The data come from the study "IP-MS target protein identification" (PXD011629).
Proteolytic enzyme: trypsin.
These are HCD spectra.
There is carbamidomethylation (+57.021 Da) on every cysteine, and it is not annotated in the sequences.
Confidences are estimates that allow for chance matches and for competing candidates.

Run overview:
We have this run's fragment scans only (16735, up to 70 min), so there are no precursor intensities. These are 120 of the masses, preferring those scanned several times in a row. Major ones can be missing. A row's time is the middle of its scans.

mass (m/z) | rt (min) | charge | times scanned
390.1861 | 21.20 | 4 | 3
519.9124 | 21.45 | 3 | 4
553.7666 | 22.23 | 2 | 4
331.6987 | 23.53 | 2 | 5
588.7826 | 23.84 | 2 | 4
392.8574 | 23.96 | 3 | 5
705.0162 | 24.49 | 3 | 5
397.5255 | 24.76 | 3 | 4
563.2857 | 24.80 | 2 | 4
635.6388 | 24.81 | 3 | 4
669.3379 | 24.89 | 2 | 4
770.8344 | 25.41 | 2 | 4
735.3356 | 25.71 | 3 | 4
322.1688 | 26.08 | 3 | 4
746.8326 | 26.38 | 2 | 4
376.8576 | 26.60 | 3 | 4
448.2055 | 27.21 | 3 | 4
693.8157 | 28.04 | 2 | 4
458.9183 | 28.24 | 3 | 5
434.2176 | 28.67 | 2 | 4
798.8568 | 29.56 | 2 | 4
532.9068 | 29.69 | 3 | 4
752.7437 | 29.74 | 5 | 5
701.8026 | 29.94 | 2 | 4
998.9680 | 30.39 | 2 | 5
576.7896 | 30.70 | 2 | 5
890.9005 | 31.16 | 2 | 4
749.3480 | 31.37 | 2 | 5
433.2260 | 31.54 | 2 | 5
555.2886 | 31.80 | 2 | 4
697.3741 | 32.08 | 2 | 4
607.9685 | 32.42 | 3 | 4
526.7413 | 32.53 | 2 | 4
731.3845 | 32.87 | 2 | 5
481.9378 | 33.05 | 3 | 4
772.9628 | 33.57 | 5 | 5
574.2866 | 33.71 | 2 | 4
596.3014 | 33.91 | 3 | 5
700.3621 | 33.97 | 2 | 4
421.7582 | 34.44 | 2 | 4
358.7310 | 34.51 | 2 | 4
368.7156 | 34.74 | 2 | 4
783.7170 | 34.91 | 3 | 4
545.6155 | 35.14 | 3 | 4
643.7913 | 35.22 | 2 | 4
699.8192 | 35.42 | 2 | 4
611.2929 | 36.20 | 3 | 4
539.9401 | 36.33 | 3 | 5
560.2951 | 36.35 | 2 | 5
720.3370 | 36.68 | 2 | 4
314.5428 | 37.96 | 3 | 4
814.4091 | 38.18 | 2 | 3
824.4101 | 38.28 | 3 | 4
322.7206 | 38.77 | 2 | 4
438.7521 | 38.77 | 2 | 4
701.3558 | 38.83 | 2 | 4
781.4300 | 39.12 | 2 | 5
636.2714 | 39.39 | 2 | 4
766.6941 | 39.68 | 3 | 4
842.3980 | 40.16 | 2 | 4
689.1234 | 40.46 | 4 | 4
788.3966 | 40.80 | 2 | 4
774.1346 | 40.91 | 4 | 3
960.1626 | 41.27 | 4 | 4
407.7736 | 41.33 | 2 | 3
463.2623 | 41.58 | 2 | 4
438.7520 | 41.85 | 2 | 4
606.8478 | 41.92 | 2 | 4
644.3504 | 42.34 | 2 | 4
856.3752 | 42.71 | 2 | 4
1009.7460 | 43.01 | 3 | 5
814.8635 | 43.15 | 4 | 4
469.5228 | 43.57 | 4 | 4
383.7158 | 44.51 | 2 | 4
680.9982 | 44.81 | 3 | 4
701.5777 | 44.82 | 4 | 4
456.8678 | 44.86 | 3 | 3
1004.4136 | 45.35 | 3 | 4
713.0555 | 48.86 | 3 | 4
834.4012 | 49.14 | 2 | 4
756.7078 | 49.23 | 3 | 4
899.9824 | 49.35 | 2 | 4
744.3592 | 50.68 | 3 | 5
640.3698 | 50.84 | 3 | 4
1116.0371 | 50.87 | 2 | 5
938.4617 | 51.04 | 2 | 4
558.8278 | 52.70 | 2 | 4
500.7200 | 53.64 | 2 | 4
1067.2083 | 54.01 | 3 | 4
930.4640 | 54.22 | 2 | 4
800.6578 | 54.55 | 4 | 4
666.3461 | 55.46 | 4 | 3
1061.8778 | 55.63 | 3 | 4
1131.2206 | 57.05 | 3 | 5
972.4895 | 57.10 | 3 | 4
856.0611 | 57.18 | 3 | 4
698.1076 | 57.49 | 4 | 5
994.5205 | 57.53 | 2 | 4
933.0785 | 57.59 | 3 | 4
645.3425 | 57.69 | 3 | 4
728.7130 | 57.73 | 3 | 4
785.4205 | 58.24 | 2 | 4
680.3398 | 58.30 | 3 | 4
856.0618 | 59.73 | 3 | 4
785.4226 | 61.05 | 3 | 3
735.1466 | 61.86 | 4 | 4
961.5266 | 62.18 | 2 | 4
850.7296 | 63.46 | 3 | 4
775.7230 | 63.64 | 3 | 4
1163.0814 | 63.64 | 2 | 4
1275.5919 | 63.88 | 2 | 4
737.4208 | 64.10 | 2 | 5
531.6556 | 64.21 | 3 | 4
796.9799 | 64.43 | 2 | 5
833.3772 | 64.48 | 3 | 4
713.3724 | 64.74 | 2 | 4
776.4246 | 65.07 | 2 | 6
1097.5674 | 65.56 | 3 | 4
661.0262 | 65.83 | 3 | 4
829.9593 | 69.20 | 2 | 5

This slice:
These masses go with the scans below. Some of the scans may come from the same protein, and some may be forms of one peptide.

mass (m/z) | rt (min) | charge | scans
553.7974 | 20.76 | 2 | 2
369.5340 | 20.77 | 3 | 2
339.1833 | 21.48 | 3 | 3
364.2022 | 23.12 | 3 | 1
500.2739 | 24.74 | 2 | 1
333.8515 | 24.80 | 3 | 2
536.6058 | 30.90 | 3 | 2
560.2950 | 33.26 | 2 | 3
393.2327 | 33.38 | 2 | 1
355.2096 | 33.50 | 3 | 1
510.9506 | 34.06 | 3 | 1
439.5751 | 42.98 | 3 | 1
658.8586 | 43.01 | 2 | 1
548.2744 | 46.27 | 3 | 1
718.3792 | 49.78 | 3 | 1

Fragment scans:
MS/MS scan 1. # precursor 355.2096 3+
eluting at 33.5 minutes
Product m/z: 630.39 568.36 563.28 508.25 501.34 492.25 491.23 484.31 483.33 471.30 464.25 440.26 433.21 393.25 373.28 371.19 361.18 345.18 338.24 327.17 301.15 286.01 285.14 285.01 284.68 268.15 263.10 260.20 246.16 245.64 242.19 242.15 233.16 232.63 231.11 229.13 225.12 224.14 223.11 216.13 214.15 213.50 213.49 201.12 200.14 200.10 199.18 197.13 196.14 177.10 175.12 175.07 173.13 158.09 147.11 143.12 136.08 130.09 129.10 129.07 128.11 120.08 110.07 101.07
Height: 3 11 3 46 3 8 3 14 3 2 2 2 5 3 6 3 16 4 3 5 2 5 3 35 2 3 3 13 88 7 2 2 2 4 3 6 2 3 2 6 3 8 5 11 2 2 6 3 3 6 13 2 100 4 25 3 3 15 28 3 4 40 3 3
Proposed peptides:
#1 SKEFAQIIK (0.99)
From: Fumarate hydratase, mitochondrial (FH, P07954, Homo sapiens)
Identified fragments: immonium Q at 101.07, immonium F at 120.08, y1-H2O at 129.10, y1-NH3 at 130.09, y1 at 147.11, b2 at 216.13, y2-H2O at 242.19, y2 at 260.20, b3-H2O at 327.17, b3 at 345.18, y3 at 373.28, a4 at 464.25, y4-H2O at 483.33, y4-NH3 at 484.31, b4 at 492.25, y4 at 501.34, b5 at 563.28

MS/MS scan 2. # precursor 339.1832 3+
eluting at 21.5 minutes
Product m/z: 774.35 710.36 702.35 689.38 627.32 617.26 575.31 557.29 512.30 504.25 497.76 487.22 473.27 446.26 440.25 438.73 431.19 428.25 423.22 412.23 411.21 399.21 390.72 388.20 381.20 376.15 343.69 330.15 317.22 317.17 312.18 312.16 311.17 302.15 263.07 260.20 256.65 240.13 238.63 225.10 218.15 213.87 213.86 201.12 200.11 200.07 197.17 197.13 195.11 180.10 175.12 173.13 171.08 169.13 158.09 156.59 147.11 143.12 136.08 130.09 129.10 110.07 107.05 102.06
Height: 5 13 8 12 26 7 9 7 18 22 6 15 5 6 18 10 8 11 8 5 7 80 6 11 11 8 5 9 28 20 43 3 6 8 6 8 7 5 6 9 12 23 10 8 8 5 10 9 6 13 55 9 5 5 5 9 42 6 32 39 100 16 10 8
Proposed peptides:
#1 KLM[Oxidation]DLSHR (0.99)
From: Nucleoporin p54 (NUP54, Q7Z3B4, Homo sapiens)
Identified fragments: immonium H at 110.07, y2 2+ at 156.59, y1-NH3 at 158.09, y1 at 175.12, b3 2+ at 195.11, y3 2+ at 200.11, y4 2+ at 256.65, y2 at 312.18, int LM[Oxidation]D at 376.15, y3-H2O at 381.20, y3 at 399.21, b4-CH4SO at 440.25, b4-NH3 at 487.22, b4 at 504.25, y4 at 512.30, y5 at 627.32, y6-CH4SO at 710.36, y6 at 774.35

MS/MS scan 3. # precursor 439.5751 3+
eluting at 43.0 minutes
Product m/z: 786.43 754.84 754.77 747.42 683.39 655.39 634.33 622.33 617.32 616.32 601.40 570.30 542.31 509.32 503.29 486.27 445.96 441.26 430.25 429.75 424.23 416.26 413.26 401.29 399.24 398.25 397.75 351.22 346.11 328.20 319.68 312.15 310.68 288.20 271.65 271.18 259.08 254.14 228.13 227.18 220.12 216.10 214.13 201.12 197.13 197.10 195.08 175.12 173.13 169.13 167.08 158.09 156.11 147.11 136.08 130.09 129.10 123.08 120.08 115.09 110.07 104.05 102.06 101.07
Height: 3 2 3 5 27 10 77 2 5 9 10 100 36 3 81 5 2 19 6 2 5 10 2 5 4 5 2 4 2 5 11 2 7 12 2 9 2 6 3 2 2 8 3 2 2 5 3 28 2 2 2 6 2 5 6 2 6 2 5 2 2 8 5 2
Proposed peptides:
#1 GRLNELMSQIR (0.99)
From: Nucleoporin p54 (NUP54, Q7Z3B4, Homo sapiens)
Identified fragments: immonium Q at 101.07, immonium E at 102.06, immonium M at 104.05, y1-NH3 at 158.09, y1 at 175.12, b2-NH3 at 197.10, b2 at 214.13, int SQ at 216.10, int LN at 228.13, y2-NH3 at 271.18, y2 at 288.20, y3-H2O at 398.25, y3-NH3 at 399.24, a4 at 413.26, y3 at 416.26, b4-NH3 at 424.23, b4 at 441.26, y4-NH3 at 486.27, y4 at 503.29, a5 at 542.31, b5 at 570.30, y5-H2O at 616.32, y5 at 634.33, a6 at 655.39, b6 at 683.39, y6 at 747.42

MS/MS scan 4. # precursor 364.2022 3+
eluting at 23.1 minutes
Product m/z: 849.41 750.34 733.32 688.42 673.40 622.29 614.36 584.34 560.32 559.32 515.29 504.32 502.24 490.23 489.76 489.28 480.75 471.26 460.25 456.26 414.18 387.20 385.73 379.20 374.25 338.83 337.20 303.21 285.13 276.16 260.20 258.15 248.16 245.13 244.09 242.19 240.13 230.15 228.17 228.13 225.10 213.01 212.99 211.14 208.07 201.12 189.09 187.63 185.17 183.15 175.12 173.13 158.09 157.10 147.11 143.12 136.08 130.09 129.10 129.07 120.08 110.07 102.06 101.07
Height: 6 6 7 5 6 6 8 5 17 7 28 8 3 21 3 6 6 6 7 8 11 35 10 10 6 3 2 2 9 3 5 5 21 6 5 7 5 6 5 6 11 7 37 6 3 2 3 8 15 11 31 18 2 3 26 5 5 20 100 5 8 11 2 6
Proposed peptides:
#1 LKVQDQMTK (0.99)
From: Nucleoporin p54 (NUP54, Q7Z3B4, Homo sapiens)
Identified fragments: immonium Q at 101.07, y1-H2O at 129.10, y1-NH3 at 130.09, y1 at 147.11, y2-H2O at 230.15, b2 at 242.19, y4-H2O 2+ at 245.13, y2 at 248.16, y3 at 379.20, int KVQD at 471.26, y8-NH3 2+ at 480.75, y4-NH3 at 490.23, b5 at 584.34, y5 at 622.29, y6-NH3 at 733.32, y6 at 750.34, y7 at 849.41
Apparently also in the isolation window: M[Oxidation]SSPLADAKR (3+, m/z 364.52): y1 at 175.12, y2 at 303.21, y3 at 374.25, y4 at 489.28, y5 at 560.32, y6 at 673.40

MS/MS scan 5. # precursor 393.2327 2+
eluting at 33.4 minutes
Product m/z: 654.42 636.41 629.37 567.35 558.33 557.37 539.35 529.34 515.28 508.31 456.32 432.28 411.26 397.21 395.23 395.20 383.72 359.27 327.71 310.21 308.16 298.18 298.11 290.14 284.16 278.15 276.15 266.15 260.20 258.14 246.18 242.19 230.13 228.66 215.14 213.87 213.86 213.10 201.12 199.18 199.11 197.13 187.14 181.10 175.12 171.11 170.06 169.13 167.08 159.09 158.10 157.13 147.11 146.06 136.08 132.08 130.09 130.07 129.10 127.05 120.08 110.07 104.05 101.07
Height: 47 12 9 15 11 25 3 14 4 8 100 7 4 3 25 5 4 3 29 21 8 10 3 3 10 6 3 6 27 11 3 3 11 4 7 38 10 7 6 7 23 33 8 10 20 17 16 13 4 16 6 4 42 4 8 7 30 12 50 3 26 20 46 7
Proposed peptides:
#1 MPTPVIK (0.99)
From: Fumarate hydratase, mitochondrial (FH, P07954, Homo sapiens)
Identified fragments: immonium M at 104.05, y1-H2O at 129.10, y1-NH3 at 130.09, y1 at 147.11, y4 2+ at 228.66, y2-H2O at 242.19, y2 at 260.20, int TPV at 298.18, int PVI at 310.21, y6 2+ at 327.71, y3 at 359.27, int PTPV at 395.23, int TPVI at 411.26, y4 at 456.32, int PTPVI at 508.31, y5-H2O at 539.35, y5 at 557.37, y6-H2O at 636.41, y6 at 654.42

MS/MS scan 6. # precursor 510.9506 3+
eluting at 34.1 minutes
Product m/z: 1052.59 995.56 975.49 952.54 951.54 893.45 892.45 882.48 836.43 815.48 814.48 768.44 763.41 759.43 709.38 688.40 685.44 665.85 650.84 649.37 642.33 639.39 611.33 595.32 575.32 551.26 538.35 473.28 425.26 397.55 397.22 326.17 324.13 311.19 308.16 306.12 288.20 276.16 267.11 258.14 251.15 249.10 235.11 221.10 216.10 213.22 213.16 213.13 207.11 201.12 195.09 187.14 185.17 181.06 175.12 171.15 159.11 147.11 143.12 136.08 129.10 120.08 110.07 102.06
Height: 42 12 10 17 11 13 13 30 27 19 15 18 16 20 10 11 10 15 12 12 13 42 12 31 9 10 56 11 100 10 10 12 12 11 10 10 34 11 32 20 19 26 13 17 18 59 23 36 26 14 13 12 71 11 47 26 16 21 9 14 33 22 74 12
Proposed peptides:
#1 LVEHGLNETIHIR (0.99)
From: Nucleoporin p54 (NUP54, Q7Z3B4, Homo sapiens)
Identified fragments: immonium E at 102.06, immonium H at 110.07, y1 at 175.12, a2 at 185.17, int HG at 195.09, y3 2+ at 213.13, b2 at 213.16, int EH-H2O at 249.10, int IH at 251.15, int EH at 267.11, y2 at 288.20, int EHG-H2O at 306.12, int EHG at 324.13, y10 3+ at 397.22, y10 3+ isotope at 397.55, y3 at 425.26, y4 at 538.35, y10 2+ at 595.32, y5 at 639.39, b6 at 649.37, y11-H2O 2+ at 650.84, y12 2+ at 709.38, b7 at 763.41, y6 at 768.44, y7 at 882.48, b8 at 892.45, b8 isotope at 893.45, b9-H2O at 975.49, y8 at 995.56, y9 at 1052.59
Apparently also in the isolation window: VVSQYHELVVQAR (3+, m/z 509.95): y4 at 473.28, y6 at 685.44, y7 at 814.48, y8 at 951.54

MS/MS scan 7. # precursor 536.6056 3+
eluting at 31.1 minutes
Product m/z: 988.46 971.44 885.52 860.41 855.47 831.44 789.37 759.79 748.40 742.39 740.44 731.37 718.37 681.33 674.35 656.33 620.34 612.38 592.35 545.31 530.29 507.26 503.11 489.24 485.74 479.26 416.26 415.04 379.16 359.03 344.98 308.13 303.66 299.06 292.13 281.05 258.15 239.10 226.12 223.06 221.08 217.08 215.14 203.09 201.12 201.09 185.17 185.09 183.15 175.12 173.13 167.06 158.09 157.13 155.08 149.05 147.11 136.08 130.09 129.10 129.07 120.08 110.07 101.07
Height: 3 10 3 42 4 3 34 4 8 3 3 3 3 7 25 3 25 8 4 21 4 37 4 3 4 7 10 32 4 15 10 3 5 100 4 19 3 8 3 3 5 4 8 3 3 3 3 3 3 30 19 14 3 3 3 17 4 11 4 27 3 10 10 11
Proposed peptides:
#1 KSGYAIQADEEQLR (0.99)
From: Nucleoporin p54 (NUP54, Q7Z3B4, Homo sapiens)
Identified fragments: immonium Q at 101.07, immonium Y at 136.08, y1-NH3 at 158.09, y1 at 175.12, int GYA at 292.13, int SGY at 308.13, int SGYA at 379.16, y3 at 416.26, a5 at 479.26, y8-H2O 2+ at 485.74, b5-H2O at 489.24, b5 at 507.26, y4 at 545.31, a6 at 592.35, b6 at 620.34, y5-H2O at 656.33, y5 at 674.35, b7-NH3 at 731.37, b7 at 748.40, y6 at 789.37, y7 at 860.41, y8-NH3 at 971.44, y8 at 988.46

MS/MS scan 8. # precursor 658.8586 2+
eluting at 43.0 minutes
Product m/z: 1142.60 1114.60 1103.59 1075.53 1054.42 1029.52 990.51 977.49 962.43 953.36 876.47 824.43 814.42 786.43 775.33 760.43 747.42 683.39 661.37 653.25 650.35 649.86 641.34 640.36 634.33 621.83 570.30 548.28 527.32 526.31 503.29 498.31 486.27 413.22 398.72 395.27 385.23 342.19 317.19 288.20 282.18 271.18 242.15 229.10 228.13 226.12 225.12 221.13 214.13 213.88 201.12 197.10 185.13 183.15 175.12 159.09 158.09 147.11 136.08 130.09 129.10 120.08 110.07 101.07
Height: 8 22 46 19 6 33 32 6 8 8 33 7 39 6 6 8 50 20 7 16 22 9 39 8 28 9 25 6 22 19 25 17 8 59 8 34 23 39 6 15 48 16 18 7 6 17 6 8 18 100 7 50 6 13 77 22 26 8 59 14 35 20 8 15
The same neutral mass as scan 3, in a different charge state and at about the same time. The peaks in common include that scan's b2, b5, b6, y1, y2, y4, y5 and y6.
Proposed peptides:
#1 GRLNELMSQIR (0.99)
From: Nucleoporin p54 (NUP54, Q7Z3B4, Homo sapiens)
Identified fragments: immonium Q at 101.07, y1-NH3 at 158.09, y1 at 175.12, b2-NH3 at 197.10, b2 at 214.13, int LN at 228.13, int QI at 242.15, y2-NH3 at 271.18, y2 at 288.20, y4-NH3 at 486.27, y4 at 503.29, b5 at 570.30, y10-NH3 2+ at 621.83, y5 at 634.33, parent-H2O 2+ at 649.86, parent-NH3 2+ at 650.35, b6 at 683.39, y6 at 747.42, a7 at 786.43, b7 at 814.42, y7 at 876.47, y8 at 990.51, b9 at 1029.52, y9 at 1103.59, a10 at 1114.60, b10 at 1142.60

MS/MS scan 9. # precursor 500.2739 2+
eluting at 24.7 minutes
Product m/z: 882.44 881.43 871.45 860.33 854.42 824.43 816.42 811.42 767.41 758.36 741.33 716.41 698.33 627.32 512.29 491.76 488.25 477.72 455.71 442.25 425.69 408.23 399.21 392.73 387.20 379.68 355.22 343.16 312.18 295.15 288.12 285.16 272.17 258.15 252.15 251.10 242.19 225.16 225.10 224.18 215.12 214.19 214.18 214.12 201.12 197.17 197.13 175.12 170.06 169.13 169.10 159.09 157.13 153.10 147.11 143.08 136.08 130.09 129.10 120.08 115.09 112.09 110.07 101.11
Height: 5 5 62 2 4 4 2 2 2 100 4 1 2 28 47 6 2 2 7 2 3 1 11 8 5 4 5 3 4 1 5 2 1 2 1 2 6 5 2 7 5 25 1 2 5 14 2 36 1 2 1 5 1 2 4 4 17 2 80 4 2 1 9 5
Compared with scan 2, this peptide measures about 15.99 Da lighter. Shared peaks include that scan's y1, y2, y3, y4 and y5. Shifted by that mass: scan 2's b4 to 488.25, y6 to 758.36.
Proposed peptides:
#1 KLMDLSHR (0.99)
From: Nucleoporin p54 (NUP54, Q7Z3B4, Homo sapiens)
Identified fragments: a1 at 101.11, immonium H at 110.07, immonium R-NH3 at 112.09, y1 at 175.12, int LS at 201.12, b2-H2O at 224.18, int SH at 225.10, b2-NH3 at 225.16, b2 at 242.19, y2-NH3 at 295.15, y2 at 312.18, b3-H2O at 355.22, y6 2+ at 379.68, y3 at 399.21, b4 at 488.25, parent-NH3 2+ at 491.76, y4 at 512.29, y5 at 627.32, y6-NH3 at 741.33, y6 at 758.36, y7-NH3 at 854.42, y7 at 871.45

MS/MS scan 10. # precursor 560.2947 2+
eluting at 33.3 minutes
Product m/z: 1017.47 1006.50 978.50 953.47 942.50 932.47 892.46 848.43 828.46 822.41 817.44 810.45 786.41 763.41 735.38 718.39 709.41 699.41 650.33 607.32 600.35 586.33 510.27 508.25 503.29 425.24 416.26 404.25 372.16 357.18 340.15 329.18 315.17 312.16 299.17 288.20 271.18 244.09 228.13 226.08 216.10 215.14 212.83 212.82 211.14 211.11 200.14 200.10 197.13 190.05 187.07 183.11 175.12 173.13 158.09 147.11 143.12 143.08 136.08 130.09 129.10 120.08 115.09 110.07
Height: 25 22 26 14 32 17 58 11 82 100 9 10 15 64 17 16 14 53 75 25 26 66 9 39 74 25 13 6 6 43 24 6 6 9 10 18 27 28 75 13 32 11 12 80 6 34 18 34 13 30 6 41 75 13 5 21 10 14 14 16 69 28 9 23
Relative to scan 8, the neutral mass is about 197.13 Da lighter. Shared peaks include scan 8's y1, y2 and y4.
Proposed peptides:
#1 LNELM[Oxidation]SQIR (0.99)
From: Nucleoporin p54 (NUP54, Q7Z3B4, Homo sapiens)
Identified fragments: y1-NH3 at 158.09, y1 at 175.12, a2 at 200.14, b2-NH3 at 211.11, b2 at 228.13, y2-NH3 at 271.18, y2 at 288.20, a3 at 329.18, b3-NH3 at 340.15, b3 at 357.18, y3 at 416.26, y4 at 503.29, y5-CH4SO at 586.33, y5 at 650.33, y6-CH4SO at 699.41, y6 at 763.41, y7-CH4SO at 828.46, y7 at 892.46, y8-CH4SO at 942.50, y8 at 1006.50

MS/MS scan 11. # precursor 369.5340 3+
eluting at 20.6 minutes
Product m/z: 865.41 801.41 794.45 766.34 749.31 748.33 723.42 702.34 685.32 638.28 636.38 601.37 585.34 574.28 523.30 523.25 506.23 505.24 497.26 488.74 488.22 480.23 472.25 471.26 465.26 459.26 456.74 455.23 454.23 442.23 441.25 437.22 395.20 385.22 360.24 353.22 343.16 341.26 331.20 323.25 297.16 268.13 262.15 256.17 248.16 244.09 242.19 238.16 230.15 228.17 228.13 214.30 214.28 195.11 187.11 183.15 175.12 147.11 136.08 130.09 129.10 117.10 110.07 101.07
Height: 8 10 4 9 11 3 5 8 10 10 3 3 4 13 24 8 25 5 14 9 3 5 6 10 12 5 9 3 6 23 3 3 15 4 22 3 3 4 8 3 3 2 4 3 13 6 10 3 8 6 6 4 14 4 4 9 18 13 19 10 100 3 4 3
Relative to scan 4, this peptide measures about 16.00 Da heavier. Shared peaks include scan 4's b2, y1 and y2. Shifted by that mass: that scan's y3 to 395.20, y5 to 638.28, y6 to 766.34, y7 to 865.41.
Proposed peptides:
#1 LKVQDQM[Oxidation]TK (0.99)
From: Nucleoporin p54 (NUP54, Q7Z3B4, Homo sapiens)
Identified fragments: immonium Q at 101.07, y1-H2O at 129.10, y1-NH3 at 130.09, y1 at 147.11, y2-H2O at 230.15, b2 at 242.19, y2 at 248.16, b3-H2O at 323.25, y3-CH4SO at 331.20, b3 at 341.26, int VQD at 343.16, y3 at 395.20, y4-CH4SO at 459.26, y8-CH4SO 2+ at 465.26, int KVQD at 471.26, y8-NH3 2+ at 488.74, y8 2+ at 497.26, y4-H2O at 505.24, y4-NH3 at 506.23, y4 at 523.25, y5-CH4SO at 574.28, y5 at 638.28, y6-CH4SO at 702.34, y6-H2O at 748.33, y6-NH3 at 749.31, y6 at 766.34, y7-CH4SO at 801.41, y7 at 865.41
Apparently also in the isolation window: KGQASLYGKR (3+, m/z 369.88): y1 at 175.12, y3 at 360.24, b4 at 385.22, b5 at 472.25, y4 at 523.30, b6 at 585.34, y5 at 636.38, y6 at 723.42, y7 at 794.45

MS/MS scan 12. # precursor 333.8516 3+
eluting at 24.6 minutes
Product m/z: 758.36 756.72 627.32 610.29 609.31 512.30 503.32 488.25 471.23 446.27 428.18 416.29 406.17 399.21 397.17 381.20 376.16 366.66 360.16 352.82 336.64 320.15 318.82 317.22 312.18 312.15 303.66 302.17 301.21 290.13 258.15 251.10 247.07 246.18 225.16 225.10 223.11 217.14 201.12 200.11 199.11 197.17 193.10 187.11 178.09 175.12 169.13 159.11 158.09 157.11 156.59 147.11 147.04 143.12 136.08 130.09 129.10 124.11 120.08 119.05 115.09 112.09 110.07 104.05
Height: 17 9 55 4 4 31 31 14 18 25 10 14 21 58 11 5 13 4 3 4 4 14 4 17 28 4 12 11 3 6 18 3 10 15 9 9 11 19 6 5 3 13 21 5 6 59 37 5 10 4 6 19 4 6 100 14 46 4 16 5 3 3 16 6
Same neutral mass as scan 9, at another charge and at about the same time. The peaks in common include that scan's b4, y1, y2, y3, y4, y5 and y6.
Proposed peptides:
#1 KLMDLSHR (0.99)
From: Nucleoporin p54 (NUP54, Q7Z3B4, Homo sapiens)
Identified fragments: immonium M at 104.05, immonium H at 110.07, immonium R-NH3 at 112.09, y2 2+ at 156.59, y1-H2O at 157.11, y1-NH3 at 158.09, y1 at 175.12, y3 2+ at 200.11, b2-NH3 at 225.16, y2 at 312.18, int LMD at 360.16, y3-H2O at 381.20, y3 at 399.21, b4-NH3 at 471.23, b4 at 488.25, y4 at 512.30, y5-H2O at 609.31, y5-NH3 at 610.29, y5 at 627.32, y6 at 758.36

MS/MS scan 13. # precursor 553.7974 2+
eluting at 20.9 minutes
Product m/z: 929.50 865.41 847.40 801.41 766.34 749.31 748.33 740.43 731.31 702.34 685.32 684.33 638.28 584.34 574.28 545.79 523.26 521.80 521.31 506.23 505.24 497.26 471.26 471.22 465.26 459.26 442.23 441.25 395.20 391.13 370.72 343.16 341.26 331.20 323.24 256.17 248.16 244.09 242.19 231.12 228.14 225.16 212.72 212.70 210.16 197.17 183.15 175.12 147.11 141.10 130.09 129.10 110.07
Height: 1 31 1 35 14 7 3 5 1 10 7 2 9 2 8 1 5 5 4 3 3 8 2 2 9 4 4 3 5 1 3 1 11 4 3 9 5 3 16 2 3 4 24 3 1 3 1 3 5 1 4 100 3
Same neutral mass as scan 11, in a different charge state and at about the same time. The peaks in common include that scan's y1, y2, y3, y4, y5, y6, y7 and y8 2+.
Proposed peptides:
#1 LKVQDQM[Oxidation]TK (0.99)
From: Nucleoporin p54 (NUP54, Q7Z3B4, Homo sapiens)
Identified fragments: y1-H2O at 129.10, y1-NH3 at 130.09, y1 at 147.11, b2-NH3 at 225.16, b2 at 242.19, y2 at 248.16, b3-H2O at 323.24, y3-CH4SO at 331.20, b3 at 341.26, int VQD at 343.16, int DQM[Oxidation] at 391.13, y3 at 395.20, y4-CH4SO at 459.26, y8-CH4SO 2+ at 465.26, int VQDQ at 471.22, int KVQD at 471.26, y8 2+ at 497.26, y4-H2O at 505.24, y4-NH3 at 506.23, parent-CH4SO 2+ at 521.80, y4 at 523.26, y5-CH4SO at 574.28, b5 at 584.34, y5 at 638.28, y6-CH4SO at 702.34, y6-H2O at 748.33, y6-NH3 at 749.31, y6 at 766.34, y7-CH4SO at 801.41, y7-H2O at 847.40, y7 at 865.41, y8-CH4SO at 929.50

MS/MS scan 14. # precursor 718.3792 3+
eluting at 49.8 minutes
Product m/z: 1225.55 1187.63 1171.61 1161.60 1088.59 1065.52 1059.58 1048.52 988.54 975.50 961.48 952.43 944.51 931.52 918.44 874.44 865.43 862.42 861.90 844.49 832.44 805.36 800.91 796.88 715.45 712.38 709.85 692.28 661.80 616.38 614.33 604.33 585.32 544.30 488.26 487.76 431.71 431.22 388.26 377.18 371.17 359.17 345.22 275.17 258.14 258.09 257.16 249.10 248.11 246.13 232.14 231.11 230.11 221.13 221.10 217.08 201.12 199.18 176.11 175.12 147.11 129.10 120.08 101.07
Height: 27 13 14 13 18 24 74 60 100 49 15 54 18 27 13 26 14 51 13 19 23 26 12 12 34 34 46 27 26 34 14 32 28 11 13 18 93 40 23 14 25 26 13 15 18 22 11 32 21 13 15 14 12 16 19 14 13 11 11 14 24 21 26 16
Proposed peptides:
#1 QHQTRLDIISEDISELQK (0.99)
From: Nucleoporin p54 (NUP54, Q7Z3B4, Homo sapiens)
Identified fragments: a1 at 101.07, y1-H2O at 129.10, y1 at 147.11, int IS at 201.12, int SE at 217.08, int QT at 230.11, b2-NH3 at 249.10, y2-H2O at 257.16, y2-NH3 at 258.14, y2 at 275.17, y3 at 388.26, b7-H2O 2+ at 431.22, b7-NH3 2+ at 431.71, b8-H2O 2+ at 487.76, b8-NH3 2+ at 488.26, b9-H2O 2+ at 544.30, y5 at 604.33, b12-H2O 2+ at 709.85, parent-H2O 3+ at 712.38, y7 at 832.44, b7-NH3 at 862.42, b15-H2O 2+ at 874.44, y16 2+ at 944.51, y8 at 961.48, b8-NH3 at 975.50, y9 at 1048.52, b9-NH3 at 1088.59, y10 at 1161.60

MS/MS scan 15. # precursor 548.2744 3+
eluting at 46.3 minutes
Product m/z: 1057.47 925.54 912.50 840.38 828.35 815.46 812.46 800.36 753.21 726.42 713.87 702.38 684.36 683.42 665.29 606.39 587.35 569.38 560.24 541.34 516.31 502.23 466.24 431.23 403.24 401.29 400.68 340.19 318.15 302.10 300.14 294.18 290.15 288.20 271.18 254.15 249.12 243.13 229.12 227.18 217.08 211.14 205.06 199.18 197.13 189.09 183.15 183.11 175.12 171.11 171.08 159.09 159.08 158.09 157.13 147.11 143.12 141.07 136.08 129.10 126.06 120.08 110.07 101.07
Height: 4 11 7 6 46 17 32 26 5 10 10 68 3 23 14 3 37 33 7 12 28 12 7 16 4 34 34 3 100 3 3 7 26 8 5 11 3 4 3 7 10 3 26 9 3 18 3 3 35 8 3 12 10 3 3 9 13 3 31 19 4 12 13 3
Proposed peptides:
#1 SEERYYIDADLLR (0.99)
From: Nucleoporin p54 (NUP54, Q7Z3B4, Homo sapiens)
Identified fragments: immonium Y at 136.08, y1-NH3 at 158.09, y1 at 175.12, a2 at 189.09, int LL-CO at 199.18, b2 at 217.08, int LL at 227.18, int ID at 229.12, y2-NH3 at 271.18, y2 at 288.20, y5 2+ at 294.18, int DAD at 302.10, y3 at 401.29, b4 at 502.23, y4 at 516.31, y5 at 587.35, b5 at 665.29, y6-H2O at 684.36, y6 at 702.38, y11 2+ at 713.87, a6 at 800.36, y7 at 815.46, b6 at 828.35

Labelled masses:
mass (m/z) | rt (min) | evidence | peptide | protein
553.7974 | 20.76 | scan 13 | LKVQDQM[Oxidation]TK | NUP54
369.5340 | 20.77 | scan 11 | LKVQDQM[Oxidation]TK | NUP54
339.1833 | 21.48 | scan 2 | KLM[Oxidation]DLSHR | NUP54
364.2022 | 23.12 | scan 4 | LKVQDQMTK | NUP54
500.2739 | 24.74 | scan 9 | KLMDLSHR | NUP54
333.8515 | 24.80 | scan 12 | KLMDLSHR | NUP54
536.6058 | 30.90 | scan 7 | KSGYAIQADEEQLR | NUP54
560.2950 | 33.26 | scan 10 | LNELM[Oxidation]SQIR | NUP54
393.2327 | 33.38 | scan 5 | MPTPVIK | FH
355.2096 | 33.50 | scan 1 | SKEFAQIIK | FH
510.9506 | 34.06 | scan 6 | LVEHGLNETIHIR | NUP54
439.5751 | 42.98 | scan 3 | GRLNELMSQIR | NUP54
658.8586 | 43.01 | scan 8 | GRLNELMSQIR | NUP54
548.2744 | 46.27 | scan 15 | SEERYYIDADLLR | NUP54
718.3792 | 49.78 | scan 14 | QHQTRLDIISEDISELQK | NUP54

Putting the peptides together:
- Scans 1 and 5: 2 peptides of Fumarate hydratase, mitochondrial (FH, P07954, Homo sapiens). These scans cover residues 88-94 and 222-230 of its 510 residues.
- Scans 2, 3, 4, 6, 7, 8, 9, 10, 11, 12, 13, 14 and 15: 8 peptides of Nucleoporin p54 (NUP54, Q7Z3B4, Homo sapiens). These scans cover residues 337-363, 378-385, 398-411, 429-439, 449-461 and 490-502 of its 507 residues.